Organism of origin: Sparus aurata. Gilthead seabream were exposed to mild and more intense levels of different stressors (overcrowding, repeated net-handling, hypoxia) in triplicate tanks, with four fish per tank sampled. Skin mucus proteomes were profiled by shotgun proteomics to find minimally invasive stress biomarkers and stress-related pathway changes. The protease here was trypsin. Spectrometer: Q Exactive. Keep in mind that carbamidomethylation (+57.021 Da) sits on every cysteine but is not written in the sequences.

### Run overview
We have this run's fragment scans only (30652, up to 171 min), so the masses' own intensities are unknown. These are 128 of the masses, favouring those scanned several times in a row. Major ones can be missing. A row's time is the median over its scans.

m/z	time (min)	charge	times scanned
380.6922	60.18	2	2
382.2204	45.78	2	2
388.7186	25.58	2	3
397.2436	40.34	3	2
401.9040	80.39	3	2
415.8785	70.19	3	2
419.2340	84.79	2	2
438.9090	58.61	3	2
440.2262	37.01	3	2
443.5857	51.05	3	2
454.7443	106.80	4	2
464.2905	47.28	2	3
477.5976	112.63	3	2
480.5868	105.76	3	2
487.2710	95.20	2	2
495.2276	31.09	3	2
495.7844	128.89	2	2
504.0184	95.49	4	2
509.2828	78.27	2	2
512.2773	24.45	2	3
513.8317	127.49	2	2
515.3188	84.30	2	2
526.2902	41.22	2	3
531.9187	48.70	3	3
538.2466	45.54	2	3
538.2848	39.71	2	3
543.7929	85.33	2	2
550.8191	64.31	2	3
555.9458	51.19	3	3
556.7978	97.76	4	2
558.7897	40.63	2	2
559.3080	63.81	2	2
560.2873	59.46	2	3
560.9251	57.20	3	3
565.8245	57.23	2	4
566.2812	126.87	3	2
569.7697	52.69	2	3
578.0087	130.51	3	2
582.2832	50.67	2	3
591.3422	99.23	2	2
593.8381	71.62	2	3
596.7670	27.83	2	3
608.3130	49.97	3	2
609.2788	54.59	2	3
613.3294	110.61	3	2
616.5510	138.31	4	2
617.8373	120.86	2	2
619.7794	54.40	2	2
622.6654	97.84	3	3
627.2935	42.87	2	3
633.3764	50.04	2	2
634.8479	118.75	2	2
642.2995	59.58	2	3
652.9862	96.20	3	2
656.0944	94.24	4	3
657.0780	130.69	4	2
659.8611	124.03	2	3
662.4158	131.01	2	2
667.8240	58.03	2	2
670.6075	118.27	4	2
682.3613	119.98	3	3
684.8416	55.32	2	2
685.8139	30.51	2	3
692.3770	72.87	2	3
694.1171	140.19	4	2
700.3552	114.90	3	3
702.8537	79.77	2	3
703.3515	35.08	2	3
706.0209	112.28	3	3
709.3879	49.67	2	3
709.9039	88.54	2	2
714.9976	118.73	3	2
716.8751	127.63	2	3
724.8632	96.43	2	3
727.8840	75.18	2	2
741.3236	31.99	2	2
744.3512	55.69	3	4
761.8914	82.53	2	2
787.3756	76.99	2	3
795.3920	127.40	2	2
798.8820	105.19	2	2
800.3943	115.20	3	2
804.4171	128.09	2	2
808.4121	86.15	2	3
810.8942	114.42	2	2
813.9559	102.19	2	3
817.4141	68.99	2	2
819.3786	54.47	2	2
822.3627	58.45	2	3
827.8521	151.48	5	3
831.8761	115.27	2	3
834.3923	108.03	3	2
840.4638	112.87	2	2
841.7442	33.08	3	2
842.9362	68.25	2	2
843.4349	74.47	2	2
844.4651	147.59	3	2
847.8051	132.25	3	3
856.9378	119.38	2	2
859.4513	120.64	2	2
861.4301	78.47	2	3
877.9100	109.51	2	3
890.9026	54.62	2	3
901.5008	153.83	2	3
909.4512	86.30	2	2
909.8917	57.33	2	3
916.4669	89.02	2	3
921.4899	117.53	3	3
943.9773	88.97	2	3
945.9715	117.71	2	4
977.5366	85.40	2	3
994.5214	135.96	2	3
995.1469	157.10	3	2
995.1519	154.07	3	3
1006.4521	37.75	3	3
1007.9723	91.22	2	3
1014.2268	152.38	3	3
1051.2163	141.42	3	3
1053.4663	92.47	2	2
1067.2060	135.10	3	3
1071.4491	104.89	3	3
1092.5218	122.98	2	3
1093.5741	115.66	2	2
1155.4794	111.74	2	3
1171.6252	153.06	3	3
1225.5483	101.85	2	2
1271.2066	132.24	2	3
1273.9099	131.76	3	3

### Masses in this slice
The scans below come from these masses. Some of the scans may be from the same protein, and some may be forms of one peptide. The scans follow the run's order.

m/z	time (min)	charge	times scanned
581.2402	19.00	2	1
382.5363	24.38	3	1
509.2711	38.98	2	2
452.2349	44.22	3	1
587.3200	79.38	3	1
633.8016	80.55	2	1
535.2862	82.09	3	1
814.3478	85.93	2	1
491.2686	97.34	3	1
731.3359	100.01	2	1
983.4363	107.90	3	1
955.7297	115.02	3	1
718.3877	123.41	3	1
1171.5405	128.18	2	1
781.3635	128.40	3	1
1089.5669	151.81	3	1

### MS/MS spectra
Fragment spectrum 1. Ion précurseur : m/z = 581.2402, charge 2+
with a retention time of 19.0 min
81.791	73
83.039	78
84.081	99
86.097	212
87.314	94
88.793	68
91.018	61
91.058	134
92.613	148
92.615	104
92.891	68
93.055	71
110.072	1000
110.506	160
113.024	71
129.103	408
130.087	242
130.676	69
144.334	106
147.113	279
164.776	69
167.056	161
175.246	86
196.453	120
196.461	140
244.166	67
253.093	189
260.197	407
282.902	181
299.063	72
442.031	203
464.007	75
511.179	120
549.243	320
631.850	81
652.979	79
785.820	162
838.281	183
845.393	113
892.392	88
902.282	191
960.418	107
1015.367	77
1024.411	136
Peptide call: HDEEM(ox)EDLK
Certainty: very high
Source protein: Uncharacterized LOC115582431 (LOC115582431, A0A671USS1)
Peaks accounted for:
147.113  y1
260.197  y2
1024.411  y8
253.093  b2
511.179  b4
902.282  b7
1015.367  b8
129.103  y1-H2O
130.087  y1-NH3
845.393  y7-CH4SO
960.418  y8-CH4SO
838.281  b7-CH4SO
549.243  p-CH4SO^2
84.081  immonium K-NH3
86.097  immonium L/I
110.072  immonium H

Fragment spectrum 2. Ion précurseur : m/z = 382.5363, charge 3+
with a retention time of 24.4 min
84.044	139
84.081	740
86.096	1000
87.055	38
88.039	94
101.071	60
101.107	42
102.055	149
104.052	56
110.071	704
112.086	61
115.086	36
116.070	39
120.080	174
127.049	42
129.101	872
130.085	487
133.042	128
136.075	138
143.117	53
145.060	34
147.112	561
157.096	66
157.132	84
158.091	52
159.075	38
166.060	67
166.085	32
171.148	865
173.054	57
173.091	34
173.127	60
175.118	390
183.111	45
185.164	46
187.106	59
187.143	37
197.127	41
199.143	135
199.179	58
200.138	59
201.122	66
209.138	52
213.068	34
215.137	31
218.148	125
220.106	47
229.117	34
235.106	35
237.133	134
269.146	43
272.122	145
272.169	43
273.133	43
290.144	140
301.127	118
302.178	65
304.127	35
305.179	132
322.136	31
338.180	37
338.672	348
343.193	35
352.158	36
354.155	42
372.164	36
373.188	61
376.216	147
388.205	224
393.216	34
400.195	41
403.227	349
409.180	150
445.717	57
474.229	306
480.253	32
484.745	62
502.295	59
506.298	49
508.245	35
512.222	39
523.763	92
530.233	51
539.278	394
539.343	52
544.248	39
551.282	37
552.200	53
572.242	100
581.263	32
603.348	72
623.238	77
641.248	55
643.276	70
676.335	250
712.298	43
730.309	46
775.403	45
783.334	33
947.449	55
Peptide call: VVGDVHYASAK
Certainty: very high
Source protein: C-1-tetrahydrofolate synthase, cytoplasmic (MTHFD1, A0A671XDP8)
Peaks accounted for:
147.112  y1
218.148  y2
305.179  y3
376.216  y4
539.278  y5
676.335  y6
338.672  y6^2
775.403  y7
388.205  y7^2
445.717  y8^2
947.449  y9
474.229  y9^2
523.763  y10^2
199.143  b2
129.101  y1-H2O
130.085  y1-NH3
200.138  y2-H2O
201.122  y2-NH3
171.148  a2
272.122  internal-VGD
304.127  internal-YAS-H2O
322.136  internal-YAS
352.158  internal-DVH
372.164  internal-HYA
400.195  internal-VHY
409.180  internal-GDVH
84.081  immonium K-NH3
88.039  immonium D
101.107  immonium K
110.071  immonium H
136.075  immonium Y

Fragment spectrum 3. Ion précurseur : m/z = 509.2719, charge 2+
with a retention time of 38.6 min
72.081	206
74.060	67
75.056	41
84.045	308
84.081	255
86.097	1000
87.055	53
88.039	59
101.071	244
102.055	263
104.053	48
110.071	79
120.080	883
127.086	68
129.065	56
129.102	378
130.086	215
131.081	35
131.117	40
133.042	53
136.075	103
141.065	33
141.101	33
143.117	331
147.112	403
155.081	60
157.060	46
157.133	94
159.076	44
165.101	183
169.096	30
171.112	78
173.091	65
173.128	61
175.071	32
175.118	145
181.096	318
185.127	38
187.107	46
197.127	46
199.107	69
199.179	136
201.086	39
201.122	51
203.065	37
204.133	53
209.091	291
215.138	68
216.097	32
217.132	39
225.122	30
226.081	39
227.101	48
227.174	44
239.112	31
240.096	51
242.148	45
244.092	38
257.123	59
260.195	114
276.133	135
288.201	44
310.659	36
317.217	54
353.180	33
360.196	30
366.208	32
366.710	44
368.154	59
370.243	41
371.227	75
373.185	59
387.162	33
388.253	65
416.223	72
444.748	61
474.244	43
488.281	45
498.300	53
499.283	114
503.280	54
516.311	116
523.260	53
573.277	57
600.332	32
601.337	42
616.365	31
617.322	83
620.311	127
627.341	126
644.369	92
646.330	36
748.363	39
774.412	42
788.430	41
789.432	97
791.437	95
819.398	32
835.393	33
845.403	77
Peptide call: EPFQQQLK
Certainty: very high
Source protein: Eukaryotic translation initiation factor 3 subunit L (EIF3L, A0A671XK34)
Peaks accounted for:
147.112  y1
260.195  y2
388.253  y3
516.311  y4
644.369  y5
791.437  y6
444.748  y7^2
227.101  b2
129.102  y1-H2O
130.086  y1-NH3
370.243  y3-H2O
371.227  y3-NH3
498.300  y4-H2O
499.283  y4-NH3
627.341  y5-NH3
774.412  y6-NH3
209.091  b2-H2O
102.055  a1
199.107  a2
373.185  internal-PFQ
84.045  immonium E-H2O
84.081  immonium K-NH3
86.097  immonium L/I
101.071  immonium Q
120.080  immonium F

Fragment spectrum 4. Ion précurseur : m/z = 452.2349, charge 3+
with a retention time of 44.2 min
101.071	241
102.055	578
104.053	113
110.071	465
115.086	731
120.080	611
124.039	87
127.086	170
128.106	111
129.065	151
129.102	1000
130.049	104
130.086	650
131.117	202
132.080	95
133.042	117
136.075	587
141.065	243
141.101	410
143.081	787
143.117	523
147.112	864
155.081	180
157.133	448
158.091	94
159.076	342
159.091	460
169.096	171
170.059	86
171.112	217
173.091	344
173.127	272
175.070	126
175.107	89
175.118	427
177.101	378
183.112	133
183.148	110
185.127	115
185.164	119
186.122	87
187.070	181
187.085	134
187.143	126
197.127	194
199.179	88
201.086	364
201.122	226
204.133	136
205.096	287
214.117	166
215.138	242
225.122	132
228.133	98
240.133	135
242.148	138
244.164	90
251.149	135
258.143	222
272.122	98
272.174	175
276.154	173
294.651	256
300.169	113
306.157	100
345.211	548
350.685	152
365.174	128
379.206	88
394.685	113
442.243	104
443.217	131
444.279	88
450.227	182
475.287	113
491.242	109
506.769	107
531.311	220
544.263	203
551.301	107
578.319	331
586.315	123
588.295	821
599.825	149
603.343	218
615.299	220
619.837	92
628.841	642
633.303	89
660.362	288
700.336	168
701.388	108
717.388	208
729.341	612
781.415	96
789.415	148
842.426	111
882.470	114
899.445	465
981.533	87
Peptide call: AAAEIGINATHMR
Certainty: very high
Source protein: C-1-tetrahydrofolate synthase, cytoplasmic (MTHFD1, A0A671XDP8)
Peaks accounted for:
175.118  y1
306.157  y2
443.217  y3
544.263  y4
615.299  y5
729.341  y6
365.174  y6^2
842.426  y7
899.445  y8
450.227  y8^2
506.769  y9^2
143.081  b2
214.117  b3
158.091  y1-NH3
115.086  a2
186.122  a3
272.122  internal-AAE
102.055  immonium E
104.053  immonium M
110.071  immonium H

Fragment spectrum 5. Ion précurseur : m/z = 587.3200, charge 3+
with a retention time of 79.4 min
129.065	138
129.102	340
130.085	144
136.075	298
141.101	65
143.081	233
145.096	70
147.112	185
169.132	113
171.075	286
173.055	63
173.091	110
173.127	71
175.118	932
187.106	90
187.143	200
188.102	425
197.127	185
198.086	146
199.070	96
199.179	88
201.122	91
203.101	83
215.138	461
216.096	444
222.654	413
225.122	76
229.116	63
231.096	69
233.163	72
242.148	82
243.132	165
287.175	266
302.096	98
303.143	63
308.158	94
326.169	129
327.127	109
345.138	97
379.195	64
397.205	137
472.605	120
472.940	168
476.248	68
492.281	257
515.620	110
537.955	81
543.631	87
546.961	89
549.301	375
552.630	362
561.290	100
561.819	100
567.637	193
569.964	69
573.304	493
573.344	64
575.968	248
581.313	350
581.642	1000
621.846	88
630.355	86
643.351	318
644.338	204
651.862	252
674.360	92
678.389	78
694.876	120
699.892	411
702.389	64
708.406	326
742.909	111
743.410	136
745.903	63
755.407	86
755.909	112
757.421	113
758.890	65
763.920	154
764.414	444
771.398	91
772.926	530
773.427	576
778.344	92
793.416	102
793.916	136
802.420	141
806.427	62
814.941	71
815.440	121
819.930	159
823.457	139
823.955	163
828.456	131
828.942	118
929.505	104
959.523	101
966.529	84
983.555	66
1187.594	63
Peptide call: NTELYRPALEELRR
Certainty: very high
Source protein: 26S proteasome non-ATPase regulatory subunit 2 (PSMD2, A0A671XJV0)
Peaks accounted for:
175.118  y1
222.654  y3^2
573.344  y4
287.175  y4^2
702.389  y5
983.555  y8
492.281  y8^2
651.862  y10^2
708.406  y11^2
472.605  y11^3
772.926  y12^2
515.620  y12^3
823.457  y13^2
549.301  y13^3
216.096  b2
345.138  b3
1187.594  b10
793.416  b13^2
966.529  y8-NH3
561.819  y9-NH3^2
643.351  y10-NH3^2
699.892  y11-NH3^2
763.920  y12-H2O^2
764.414  y12-NH3^2
814.941  y13-NH3^2
198.086  b2-H2O
199.070  b2-NH3
327.127  b3-H2O
188.102  a2
581.313  p-H2O^3
581.642  p-NH3^3
203.101  internal-TE-CO
215.138  internal-EL-CO
225.122  internal-EL-H2O
231.096  internal-TE
243.132  internal-EL
136.075  immonium Y
472.940  y11^3 isotope
773.427  y12^2 isotope
793.916  b13^2 isotope
815.440  y13-NH3^2 isotope
823.955  y13^2 isotope

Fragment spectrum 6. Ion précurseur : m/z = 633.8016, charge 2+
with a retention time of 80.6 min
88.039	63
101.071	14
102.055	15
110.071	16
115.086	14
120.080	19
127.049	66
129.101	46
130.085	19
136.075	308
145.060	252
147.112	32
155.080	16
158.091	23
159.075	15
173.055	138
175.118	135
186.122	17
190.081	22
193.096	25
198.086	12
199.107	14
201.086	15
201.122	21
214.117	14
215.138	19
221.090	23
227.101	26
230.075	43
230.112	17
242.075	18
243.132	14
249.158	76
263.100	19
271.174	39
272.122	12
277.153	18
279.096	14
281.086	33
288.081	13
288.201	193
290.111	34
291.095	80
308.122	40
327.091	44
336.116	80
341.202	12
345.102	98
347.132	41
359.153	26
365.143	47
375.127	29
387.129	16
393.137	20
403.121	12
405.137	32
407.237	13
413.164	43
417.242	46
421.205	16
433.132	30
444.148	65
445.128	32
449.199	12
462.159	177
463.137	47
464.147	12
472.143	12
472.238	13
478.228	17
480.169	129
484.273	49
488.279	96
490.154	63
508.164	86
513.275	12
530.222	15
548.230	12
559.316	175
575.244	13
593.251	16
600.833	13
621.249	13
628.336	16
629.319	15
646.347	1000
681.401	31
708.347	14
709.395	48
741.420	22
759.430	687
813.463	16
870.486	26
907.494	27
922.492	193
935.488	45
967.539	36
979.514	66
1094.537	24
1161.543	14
Peptide call: no peptide assigned

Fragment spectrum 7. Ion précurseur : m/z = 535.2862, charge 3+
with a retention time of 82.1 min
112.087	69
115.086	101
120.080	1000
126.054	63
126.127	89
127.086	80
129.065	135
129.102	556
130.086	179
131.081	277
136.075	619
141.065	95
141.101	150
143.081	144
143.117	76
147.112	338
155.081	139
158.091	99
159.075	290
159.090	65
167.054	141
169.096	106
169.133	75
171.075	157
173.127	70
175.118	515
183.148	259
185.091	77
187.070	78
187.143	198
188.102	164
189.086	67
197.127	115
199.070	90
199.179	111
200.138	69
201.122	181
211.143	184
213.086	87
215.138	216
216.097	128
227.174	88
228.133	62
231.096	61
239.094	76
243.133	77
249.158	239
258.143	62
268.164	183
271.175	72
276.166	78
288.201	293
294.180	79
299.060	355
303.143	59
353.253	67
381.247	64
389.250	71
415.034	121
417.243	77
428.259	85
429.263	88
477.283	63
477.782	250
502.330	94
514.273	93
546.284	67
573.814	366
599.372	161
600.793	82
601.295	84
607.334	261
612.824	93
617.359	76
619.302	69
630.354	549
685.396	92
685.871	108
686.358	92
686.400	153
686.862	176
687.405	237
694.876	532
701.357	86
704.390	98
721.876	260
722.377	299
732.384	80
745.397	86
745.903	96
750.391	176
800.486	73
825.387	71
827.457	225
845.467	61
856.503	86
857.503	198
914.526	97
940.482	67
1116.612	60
Against scan 5, this peptide measures about 156.10 Da lighter. Shared peaks include scan 5's b2 and y1. Moved by the same mass, divided by the ion's charge: that scan's y4 to 417.243 (y3 here), y5 to 546.284 (y4 here), y8 to 827.457 (y7 here), y10^2 to 573.814 (y9^2 here), y11^2 to 630.354 (y10^2 here).
Peptide call: NTELYRPALEELR
Certainty: very high
Source protein: 26S proteasome non-ATPase regulatory subunit 2 (PSMD2, A0A671XJV0)
Peaks accounted for:
175.118  y1
288.201  y2
417.243  y3
546.284  y4
827.457  y7
573.814  y9^2
630.354  y10^2
694.876  y11^2
745.397  y12^2
216.097  b2
158.091  y1-NH3
271.175  y2-NH3
685.871  y11-H2O^2
686.358  y11-NH3^2
199.070  b2-NH3
188.102  a2
112.087  immonium R-NH3
136.075  immonium Y
745.903  y12^2 isotope

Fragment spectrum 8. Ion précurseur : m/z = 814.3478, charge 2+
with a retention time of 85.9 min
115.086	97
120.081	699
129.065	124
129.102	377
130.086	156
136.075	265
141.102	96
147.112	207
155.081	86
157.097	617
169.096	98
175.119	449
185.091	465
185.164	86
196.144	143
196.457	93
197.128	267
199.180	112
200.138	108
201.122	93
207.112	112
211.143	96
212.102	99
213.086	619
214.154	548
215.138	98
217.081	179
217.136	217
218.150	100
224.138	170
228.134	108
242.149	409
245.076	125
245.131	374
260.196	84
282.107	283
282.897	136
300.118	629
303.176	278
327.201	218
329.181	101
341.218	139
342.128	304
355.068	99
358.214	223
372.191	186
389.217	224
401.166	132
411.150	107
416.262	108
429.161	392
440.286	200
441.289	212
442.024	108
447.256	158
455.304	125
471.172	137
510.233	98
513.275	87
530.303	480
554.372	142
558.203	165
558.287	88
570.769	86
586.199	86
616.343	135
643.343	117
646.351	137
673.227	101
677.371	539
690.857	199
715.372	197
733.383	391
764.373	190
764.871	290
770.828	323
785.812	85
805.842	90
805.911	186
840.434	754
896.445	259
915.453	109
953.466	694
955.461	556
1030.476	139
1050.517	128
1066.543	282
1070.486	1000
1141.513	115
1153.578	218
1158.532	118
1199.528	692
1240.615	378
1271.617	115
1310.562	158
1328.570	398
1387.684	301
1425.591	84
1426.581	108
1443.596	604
Peptide call: SPDEEDDYFNLQR
Certainty: very high
Source protein: Serine/threonine-protein phosphatase CPPED1 (cpped1, A0A671V3D7)
Peaks accounted for:
175.119  y1
303.176  y2
416.262  y3
530.303  y4
677.371  y5
840.434  y6
955.461  y7
1070.486  y8
1199.528  y9
1328.570  y10
1443.596  y11
770.828  y12^2
185.091  b2
300.118  b3
429.161  b4
558.203  b5
673.227  b6
513.275  y4-NH3
1310.562  y10-H2O
1425.591  y11-H2O
1426.581  y11-NH3
282.107  b3-H2O
411.150  b4-H2O
157.097  a2
401.166  a4
200.138  internal-NL-CO
213.086  internal-PD
217.081  internal-DE-CO
228.134  internal-NL
245.076  internal-DE
342.128  internal-PDE
471.172  internal-PDEE
586.199  internal-PDEED
120.081  immonium F
136.075  immonium Y
Likely also present: QLFSSLGYSAQTQAK/2 at m/z 814.92, with y1 147.112, y2 218.150, b2 242.149, b3 389.217, y4 447.256, y6 646.351, b7 733.383, b8 896.445, y9 953.466, y10 1066.543, y11 1153.578, y12 1240.615, y13 1387.684

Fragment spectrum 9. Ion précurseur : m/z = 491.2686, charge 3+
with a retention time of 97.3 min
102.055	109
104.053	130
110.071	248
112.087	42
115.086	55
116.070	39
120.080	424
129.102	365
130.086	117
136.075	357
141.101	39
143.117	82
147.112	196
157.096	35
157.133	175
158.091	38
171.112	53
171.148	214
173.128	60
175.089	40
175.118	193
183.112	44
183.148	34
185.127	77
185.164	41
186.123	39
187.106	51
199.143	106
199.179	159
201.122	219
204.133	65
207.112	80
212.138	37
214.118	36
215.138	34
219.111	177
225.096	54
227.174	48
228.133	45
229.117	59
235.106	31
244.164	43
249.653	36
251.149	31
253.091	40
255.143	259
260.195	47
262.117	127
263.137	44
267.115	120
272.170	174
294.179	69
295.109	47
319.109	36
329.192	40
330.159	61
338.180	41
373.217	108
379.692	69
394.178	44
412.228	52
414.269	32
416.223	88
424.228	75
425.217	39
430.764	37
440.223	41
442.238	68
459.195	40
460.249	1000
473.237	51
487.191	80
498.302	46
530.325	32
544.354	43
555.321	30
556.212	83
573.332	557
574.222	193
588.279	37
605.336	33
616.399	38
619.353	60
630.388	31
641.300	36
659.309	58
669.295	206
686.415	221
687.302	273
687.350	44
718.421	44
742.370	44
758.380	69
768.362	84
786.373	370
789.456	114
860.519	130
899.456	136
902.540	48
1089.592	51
Peptide call: SFDHSLVLISTPR
Certainty: very high
Source protein: AIG1-type G domain-containing protein (LOC115581333, A0A671UDH9)
Peaks accounted for:
175.118  y1
272.170  y2
373.217  y3
460.249  y4
573.332  y5
686.415  y6
235.106  b2
487.191  b4
574.222  b5
687.302  b6
786.373  b7
899.456  b8
158.091  y1-NH3
255.143  y2-NH3
442.238  y4-H2O
555.321  y5-H2O
556.212  b5-H2O
669.295  b6-H2O
768.362  b7-H2O
207.112  a2
459.195  a4
659.309  a6
758.380  a7
173.128  internal-SL-CO
183.112  internal-SL-H2O
199.179  internal-LI-CO
201.122  internal-SL
225.096  internal-HS
227.174  internal-LI
253.091  internal-DH
338.180  internal-HSL
110.071  immonium H
112.087  immonium R-NH3
120.080  immonium F

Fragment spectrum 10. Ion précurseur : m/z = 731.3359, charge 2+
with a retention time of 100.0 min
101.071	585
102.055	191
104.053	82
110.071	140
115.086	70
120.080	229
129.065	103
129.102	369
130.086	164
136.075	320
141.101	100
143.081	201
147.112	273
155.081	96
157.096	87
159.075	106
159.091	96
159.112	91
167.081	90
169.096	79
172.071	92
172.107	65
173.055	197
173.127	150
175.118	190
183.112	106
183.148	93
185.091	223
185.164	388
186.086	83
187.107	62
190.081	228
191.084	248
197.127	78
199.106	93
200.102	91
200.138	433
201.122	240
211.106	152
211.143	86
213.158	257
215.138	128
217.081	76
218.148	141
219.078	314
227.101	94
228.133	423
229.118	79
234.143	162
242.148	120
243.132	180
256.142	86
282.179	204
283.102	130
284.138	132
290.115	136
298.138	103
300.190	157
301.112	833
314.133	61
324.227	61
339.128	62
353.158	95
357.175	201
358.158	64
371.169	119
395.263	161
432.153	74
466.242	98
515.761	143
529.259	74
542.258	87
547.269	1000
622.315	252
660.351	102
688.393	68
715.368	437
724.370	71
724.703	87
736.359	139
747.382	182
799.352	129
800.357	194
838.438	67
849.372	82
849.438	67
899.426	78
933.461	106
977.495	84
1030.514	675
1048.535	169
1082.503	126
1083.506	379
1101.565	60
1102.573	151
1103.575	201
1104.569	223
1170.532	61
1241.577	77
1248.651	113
Peptide call: DGQMPWSIPSESK
Certainty: very high
Source protein: dihydrofolate reductase (zgc:153031, A0A671TSE5)
Peaks accounted for:
147.112  y1
234.143  y2
547.269  y5
660.351  y6
747.382  y7
933.461  y8
1030.514  y9
515.761  y9^2
173.055  b2
301.112  b3
432.153  b4
129.102  y1-H2O
130.086  y1-NH3
529.259  y5-H2O
283.102  b3-H2O
314.133  internal-PSE
353.158  internal-PWS-H2O
371.169  internal-PWS
101.071  immonium Q
102.055  immonium E
104.053  immonium M
159.091  immonium W

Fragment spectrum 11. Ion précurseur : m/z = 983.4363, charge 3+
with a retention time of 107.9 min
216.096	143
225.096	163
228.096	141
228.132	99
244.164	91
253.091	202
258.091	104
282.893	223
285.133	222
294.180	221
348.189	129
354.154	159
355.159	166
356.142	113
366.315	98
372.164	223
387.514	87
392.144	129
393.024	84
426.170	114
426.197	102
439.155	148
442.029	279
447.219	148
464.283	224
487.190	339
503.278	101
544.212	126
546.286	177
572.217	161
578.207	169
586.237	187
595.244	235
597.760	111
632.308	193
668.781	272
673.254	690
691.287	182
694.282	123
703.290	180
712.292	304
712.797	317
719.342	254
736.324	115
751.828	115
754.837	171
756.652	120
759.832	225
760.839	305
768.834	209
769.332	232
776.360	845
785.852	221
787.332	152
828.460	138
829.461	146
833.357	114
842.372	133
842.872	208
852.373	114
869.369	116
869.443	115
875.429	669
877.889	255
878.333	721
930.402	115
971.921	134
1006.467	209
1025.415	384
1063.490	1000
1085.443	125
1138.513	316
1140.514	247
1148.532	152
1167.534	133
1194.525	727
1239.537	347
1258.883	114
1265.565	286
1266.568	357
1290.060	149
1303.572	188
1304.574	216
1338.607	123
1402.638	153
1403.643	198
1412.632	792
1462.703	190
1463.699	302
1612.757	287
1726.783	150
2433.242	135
Peptide call: FSHDADPEVSHNSIFAMGMVGSGTNNAR
Certainty: very high
Source protein: 26S proteasome non-ATPase regulatory subunit 2 (PSMD2, A0A671XJV0)
Peaks accounted for:
632.308  y6
719.342  y7
776.360  y8
875.429  y9
1006.467  y10
1063.490  y11
1194.525  y12
597.760  y12^2
1265.565  y13
1412.632  y14
1612.757  y16
1726.783  y17
1138.513  y22^2
372.164  b3
487.190  b4
673.254  b6
1085.443  b10
668.781  b12^2
712.292  b13^2
768.834  b14^2
842.372  b15^2
877.889  b16^2
971.921  b18^2
754.837  y15-NH3^2
354.154  b3-H2O
703.290  b13-H2O^2
759.832  b14-H2O^2
833.357  b15-H2O^2
869.369  b16-NH3^2
216.096  internal-TN
225.096  internal-SH
253.091  internal-HD
348.189  internal-SIF
426.170  internal-SHNS
439.155  internal-HDAD
712.797  b13^2 isotope
769.332  b14^2 isotope
842.872  b15^2 isotope
1266.568  y13 isotope

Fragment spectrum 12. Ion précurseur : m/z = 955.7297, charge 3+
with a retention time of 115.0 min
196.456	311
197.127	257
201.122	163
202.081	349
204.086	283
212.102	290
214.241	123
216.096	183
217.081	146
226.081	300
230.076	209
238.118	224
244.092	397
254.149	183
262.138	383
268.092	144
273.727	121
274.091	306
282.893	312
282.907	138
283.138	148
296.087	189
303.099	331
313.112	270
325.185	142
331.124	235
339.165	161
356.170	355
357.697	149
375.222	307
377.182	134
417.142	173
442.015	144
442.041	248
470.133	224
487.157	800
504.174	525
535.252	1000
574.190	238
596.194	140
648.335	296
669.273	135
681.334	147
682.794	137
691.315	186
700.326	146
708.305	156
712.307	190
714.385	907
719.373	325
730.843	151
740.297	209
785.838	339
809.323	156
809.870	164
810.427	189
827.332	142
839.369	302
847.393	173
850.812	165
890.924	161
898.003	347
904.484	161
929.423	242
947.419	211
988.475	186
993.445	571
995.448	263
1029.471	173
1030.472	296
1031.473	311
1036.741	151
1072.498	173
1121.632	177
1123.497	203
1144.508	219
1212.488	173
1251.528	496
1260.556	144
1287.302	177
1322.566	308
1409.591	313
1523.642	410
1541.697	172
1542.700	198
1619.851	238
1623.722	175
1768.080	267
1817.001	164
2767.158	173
Peptide call: (ac)-MENSPNCDPGVVNSAEENCAICLDK
Certainty: very high
Source protein: E3 ubiquitin-protein ligase (LOC115584388, A0A671XRB0)
Peaks accounted for:
262.138  y2
375.222  y3
535.252  y4
648.335  y5
719.373  y6
993.445  y8
1251.528  y10
1322.566  y11
1409.591  y12
1523.642  y13
303.099  b2
417.142  b3
504.174  b4
929.423  y17-H2O^2
254.149  internal-PGV
313.112  internal-ENS-H2O
331.124  internal-ENS
487.157  internal-PNCD

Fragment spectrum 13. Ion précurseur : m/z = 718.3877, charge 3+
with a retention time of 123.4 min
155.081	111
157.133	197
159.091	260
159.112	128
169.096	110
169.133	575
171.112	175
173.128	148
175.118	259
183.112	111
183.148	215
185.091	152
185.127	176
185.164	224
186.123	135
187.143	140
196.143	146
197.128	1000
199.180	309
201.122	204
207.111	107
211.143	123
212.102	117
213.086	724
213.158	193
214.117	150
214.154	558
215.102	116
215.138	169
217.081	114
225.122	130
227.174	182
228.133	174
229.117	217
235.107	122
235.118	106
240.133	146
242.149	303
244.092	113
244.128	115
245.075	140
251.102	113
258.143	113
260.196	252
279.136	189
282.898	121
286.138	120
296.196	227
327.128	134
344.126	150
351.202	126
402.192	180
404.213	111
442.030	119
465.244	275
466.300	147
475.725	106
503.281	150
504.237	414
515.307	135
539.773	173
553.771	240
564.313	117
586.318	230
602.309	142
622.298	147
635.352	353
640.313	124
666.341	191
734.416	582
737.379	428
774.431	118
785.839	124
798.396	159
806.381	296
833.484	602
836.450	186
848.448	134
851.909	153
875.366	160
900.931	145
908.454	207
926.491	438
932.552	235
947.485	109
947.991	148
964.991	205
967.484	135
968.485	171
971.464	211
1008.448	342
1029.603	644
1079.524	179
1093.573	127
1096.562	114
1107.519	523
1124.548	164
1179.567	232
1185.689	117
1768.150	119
Peptide call: QIENAQHFGVPVVVAVNGFK
Certainty: very high
Source protein: C-1-tetrahydrofolate synthase, cytoplasmic (MTHFD1, A0A671XDP8)
Peaks accounted for:
351.202  y3
465.244  y4
564.313  y5
635.352  y6
734.416  y7
833.484  y8
932.552  y9
1029.603  y10
515.307  y10^2
1185.689  y12
242.149  b2
1124.548  b10
947.991  y18-NH3^2
225.122  b2-NH3
402.192  b7-H2O^2
475.725  b8-H2O^2
1008.448  b9-NH3
504.237  b9-H2O^2
1107.519  b10-NH3
553.771  b10-H2O^2
836.450  b16-NH3^2
214.154  a2
296.196  internal-VPV
466.300  internal-PVVVA

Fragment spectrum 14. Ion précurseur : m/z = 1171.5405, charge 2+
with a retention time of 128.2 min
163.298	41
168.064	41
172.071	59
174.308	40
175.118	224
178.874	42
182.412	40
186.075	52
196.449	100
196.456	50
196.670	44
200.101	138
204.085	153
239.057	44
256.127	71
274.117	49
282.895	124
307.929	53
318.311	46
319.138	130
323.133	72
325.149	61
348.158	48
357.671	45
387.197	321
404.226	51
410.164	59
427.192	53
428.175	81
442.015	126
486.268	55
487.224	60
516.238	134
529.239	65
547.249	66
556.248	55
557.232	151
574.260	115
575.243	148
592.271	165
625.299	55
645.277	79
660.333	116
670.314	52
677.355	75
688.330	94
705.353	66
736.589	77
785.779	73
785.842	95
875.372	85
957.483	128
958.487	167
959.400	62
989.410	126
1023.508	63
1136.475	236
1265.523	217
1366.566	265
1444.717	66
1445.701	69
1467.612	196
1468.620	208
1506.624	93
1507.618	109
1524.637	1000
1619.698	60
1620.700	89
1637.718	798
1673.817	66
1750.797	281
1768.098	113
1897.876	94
Peptide call: SSVGNFILGTTEFNTEEEPDR
Certainty: very high
Source protein: AIG1-type G domain-containing protein (LOC115581333, A0A671UDH9)
Peaks accounted for:
175.118  y1
387.197  y3
516.238  y4
645.277  y5
875.372  y7
989.410  y8
1136.475  y9
1265.523  y10
1366.566  y11
1467.612  y12
1524.637  y13
1637.718  y14
1750.797  y15
1897.876  y16
592.271  b6
705.353  b7
1506.624  y13-H2O
1507.618  y13-NH3
1619.698  y14-H2O
1620.700  y14-NH3
256.127  b3-H2O
427.192  b5-H2O
428.175  b5-NH3
574.260  b6-H2O
575.243  b6-NH3
688.330  b7-NH3
958.487  b10-H2O
677.355  a7
172.071  internal-GN
319.138  internal-GNF
1468.620  y12 isotope

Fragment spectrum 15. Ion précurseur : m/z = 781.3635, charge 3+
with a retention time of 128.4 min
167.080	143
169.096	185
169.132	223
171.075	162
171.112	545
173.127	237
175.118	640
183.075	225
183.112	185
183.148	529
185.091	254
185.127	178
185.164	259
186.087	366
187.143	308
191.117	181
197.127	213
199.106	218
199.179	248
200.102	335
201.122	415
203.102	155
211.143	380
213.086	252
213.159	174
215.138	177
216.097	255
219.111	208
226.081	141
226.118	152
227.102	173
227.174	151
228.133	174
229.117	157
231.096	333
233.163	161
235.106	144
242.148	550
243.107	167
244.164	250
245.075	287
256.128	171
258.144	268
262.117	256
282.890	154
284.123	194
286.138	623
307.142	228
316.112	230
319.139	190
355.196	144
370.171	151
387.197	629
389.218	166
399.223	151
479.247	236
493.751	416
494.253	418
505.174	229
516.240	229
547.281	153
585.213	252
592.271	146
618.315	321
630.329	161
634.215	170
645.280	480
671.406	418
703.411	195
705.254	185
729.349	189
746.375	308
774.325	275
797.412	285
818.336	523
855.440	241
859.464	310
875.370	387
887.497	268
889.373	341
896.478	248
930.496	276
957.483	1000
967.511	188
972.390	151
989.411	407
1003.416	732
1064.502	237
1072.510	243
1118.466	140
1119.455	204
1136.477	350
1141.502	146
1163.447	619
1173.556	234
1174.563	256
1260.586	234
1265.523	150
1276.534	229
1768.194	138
The same neutral mass as scan 14, in a different charge state and at about the same time. Shared peaks include that scan's y1, y3, y4, y5, y7, y8, y9 and y10.
Peptide call: SSVGNFILGTTEFNTEEEPDR
Certainty: very high
Source protein: AIG1-type G domain-containing protein (LOC115581333, A0A671UDH9)
Peaks accounted for:
175.118  y1
387.197  y3
516.240  y4
645.280  y5
774.325  y6
875.370  y7
989.411  y8
1136.477  y9
1265.523  y10
592.271  b6
370.171  y3-NH3
972.390  y8-NH3
1118.466  y9-H2O
1119.455  y9-NH3
256.128  b3-H2O
Likely also present: AQLQQVEVALSTDPENEDLLK/3 at m/z 780.74, with b2 200.102, b7 797.412, b8 896.478, y8 957.483, b9 967.511, y9 1072.510, y10 1173.556, y11 1260.586

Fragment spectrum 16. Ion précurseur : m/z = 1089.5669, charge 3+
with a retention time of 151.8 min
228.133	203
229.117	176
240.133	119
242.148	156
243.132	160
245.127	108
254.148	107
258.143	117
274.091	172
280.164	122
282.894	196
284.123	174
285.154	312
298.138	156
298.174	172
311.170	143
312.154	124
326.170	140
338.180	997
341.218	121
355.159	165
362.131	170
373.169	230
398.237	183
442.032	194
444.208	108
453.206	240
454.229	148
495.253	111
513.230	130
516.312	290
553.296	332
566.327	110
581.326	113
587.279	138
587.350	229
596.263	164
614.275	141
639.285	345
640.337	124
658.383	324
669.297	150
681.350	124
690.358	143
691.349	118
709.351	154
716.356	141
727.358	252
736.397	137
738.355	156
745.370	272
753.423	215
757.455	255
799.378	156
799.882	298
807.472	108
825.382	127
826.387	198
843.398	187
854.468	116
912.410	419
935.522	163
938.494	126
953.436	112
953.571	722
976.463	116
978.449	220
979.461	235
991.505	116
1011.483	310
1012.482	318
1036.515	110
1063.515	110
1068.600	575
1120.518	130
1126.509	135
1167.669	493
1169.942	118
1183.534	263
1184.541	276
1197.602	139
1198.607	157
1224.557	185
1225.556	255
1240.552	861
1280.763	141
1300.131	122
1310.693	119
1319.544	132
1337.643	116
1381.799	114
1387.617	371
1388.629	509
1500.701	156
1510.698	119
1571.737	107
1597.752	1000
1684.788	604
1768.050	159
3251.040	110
Peptide call: STDGGLTLPIDNLYFDYTLVDPVVAAGALQK
Certainty: high
Source protein: Sialidase-1 (NEU1, A0A671WYB5)
Peaks accounted for:
516.312  y5
587.350  y6
658.383  y7
757.455  y8
953.571  y10
1068.600  y11
1167.669  y12
1280.763  y13
1381.799  y14
745.370  b8
258.143  y2-NH3
513.230  b6-H2O
614.275  b7-H2O
727.358  b8-H2O

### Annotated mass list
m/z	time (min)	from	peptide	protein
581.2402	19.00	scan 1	HDEEM(ox)EDLK	Uncharacterized LOC115582431 (A0A671USS1)
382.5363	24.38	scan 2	VVGDVHYASAK	MTHFD1
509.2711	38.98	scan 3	EPFQQQLK	EIF3L
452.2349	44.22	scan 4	AAAEIGINATHMR	MTHFD1
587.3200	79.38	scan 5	NTELYRPALEELRR	PSMD2
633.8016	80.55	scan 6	unknown	-
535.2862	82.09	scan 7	NTELYRPALEELR	PSMD2
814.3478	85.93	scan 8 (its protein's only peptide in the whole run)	SPDEEDDYFNLQR	cpped1 (rests on one peptide)
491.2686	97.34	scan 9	SFDHSLVLISTPR	AIG1-type G domain-containing protein (A0A671UDH9)
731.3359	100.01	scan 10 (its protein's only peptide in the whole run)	DGQMPWSIPSESK	dihydrofolate reductase (A0A671TSE5) (rests on one peptide)
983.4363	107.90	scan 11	FSHDADPEVSHNSIFAMGMVGSGTNNAR	PSMD2
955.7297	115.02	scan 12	(ac)-MENSPNCDPGVVNSAEENCAICLDK	E3 ubiquitin-protein ligase (A0A671XRB0)
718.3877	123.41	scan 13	QIENAQHFGVPVVVAVNGFK	MTHFD1
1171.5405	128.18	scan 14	SSVGNFILGTTEFNTEEEPDR	AIG1-type G domain-containing protein (A0A671UDH9)
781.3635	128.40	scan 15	SSVGNFILGTTEFNTEEEPDR	AIG1-type G domain-containing protein (A0A671UDH9)
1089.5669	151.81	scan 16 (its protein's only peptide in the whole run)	STDGGLTLPIDNLYFDYTLVDPVVAAGALQK	NEU1 (rests on one peptide)

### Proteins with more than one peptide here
- Scans 2, 4 and 13: 3 peptides of C-1-tetrahydrofolate synthase, cytoplasmic (MTHFD1, A0A671XDP8). These scans cover residues 58-70, 251-261 and 742-761 of its 936 residues.
- Scans 5, 7 and 11: 3 peptides of 26S proteasome non-ATPase regulatory subunit 2 (PSMD2, A0A671XJV0). These scans cover residues 63-76 and 711-738 of its 906 residues.
- Scans 9, 14 and 15: 2 peptides of AIG1-type G domain-containing protein (LOC115581333, A0A671UDH9). These scans cover residues 17-37 and 114-126 of its 1178 residues.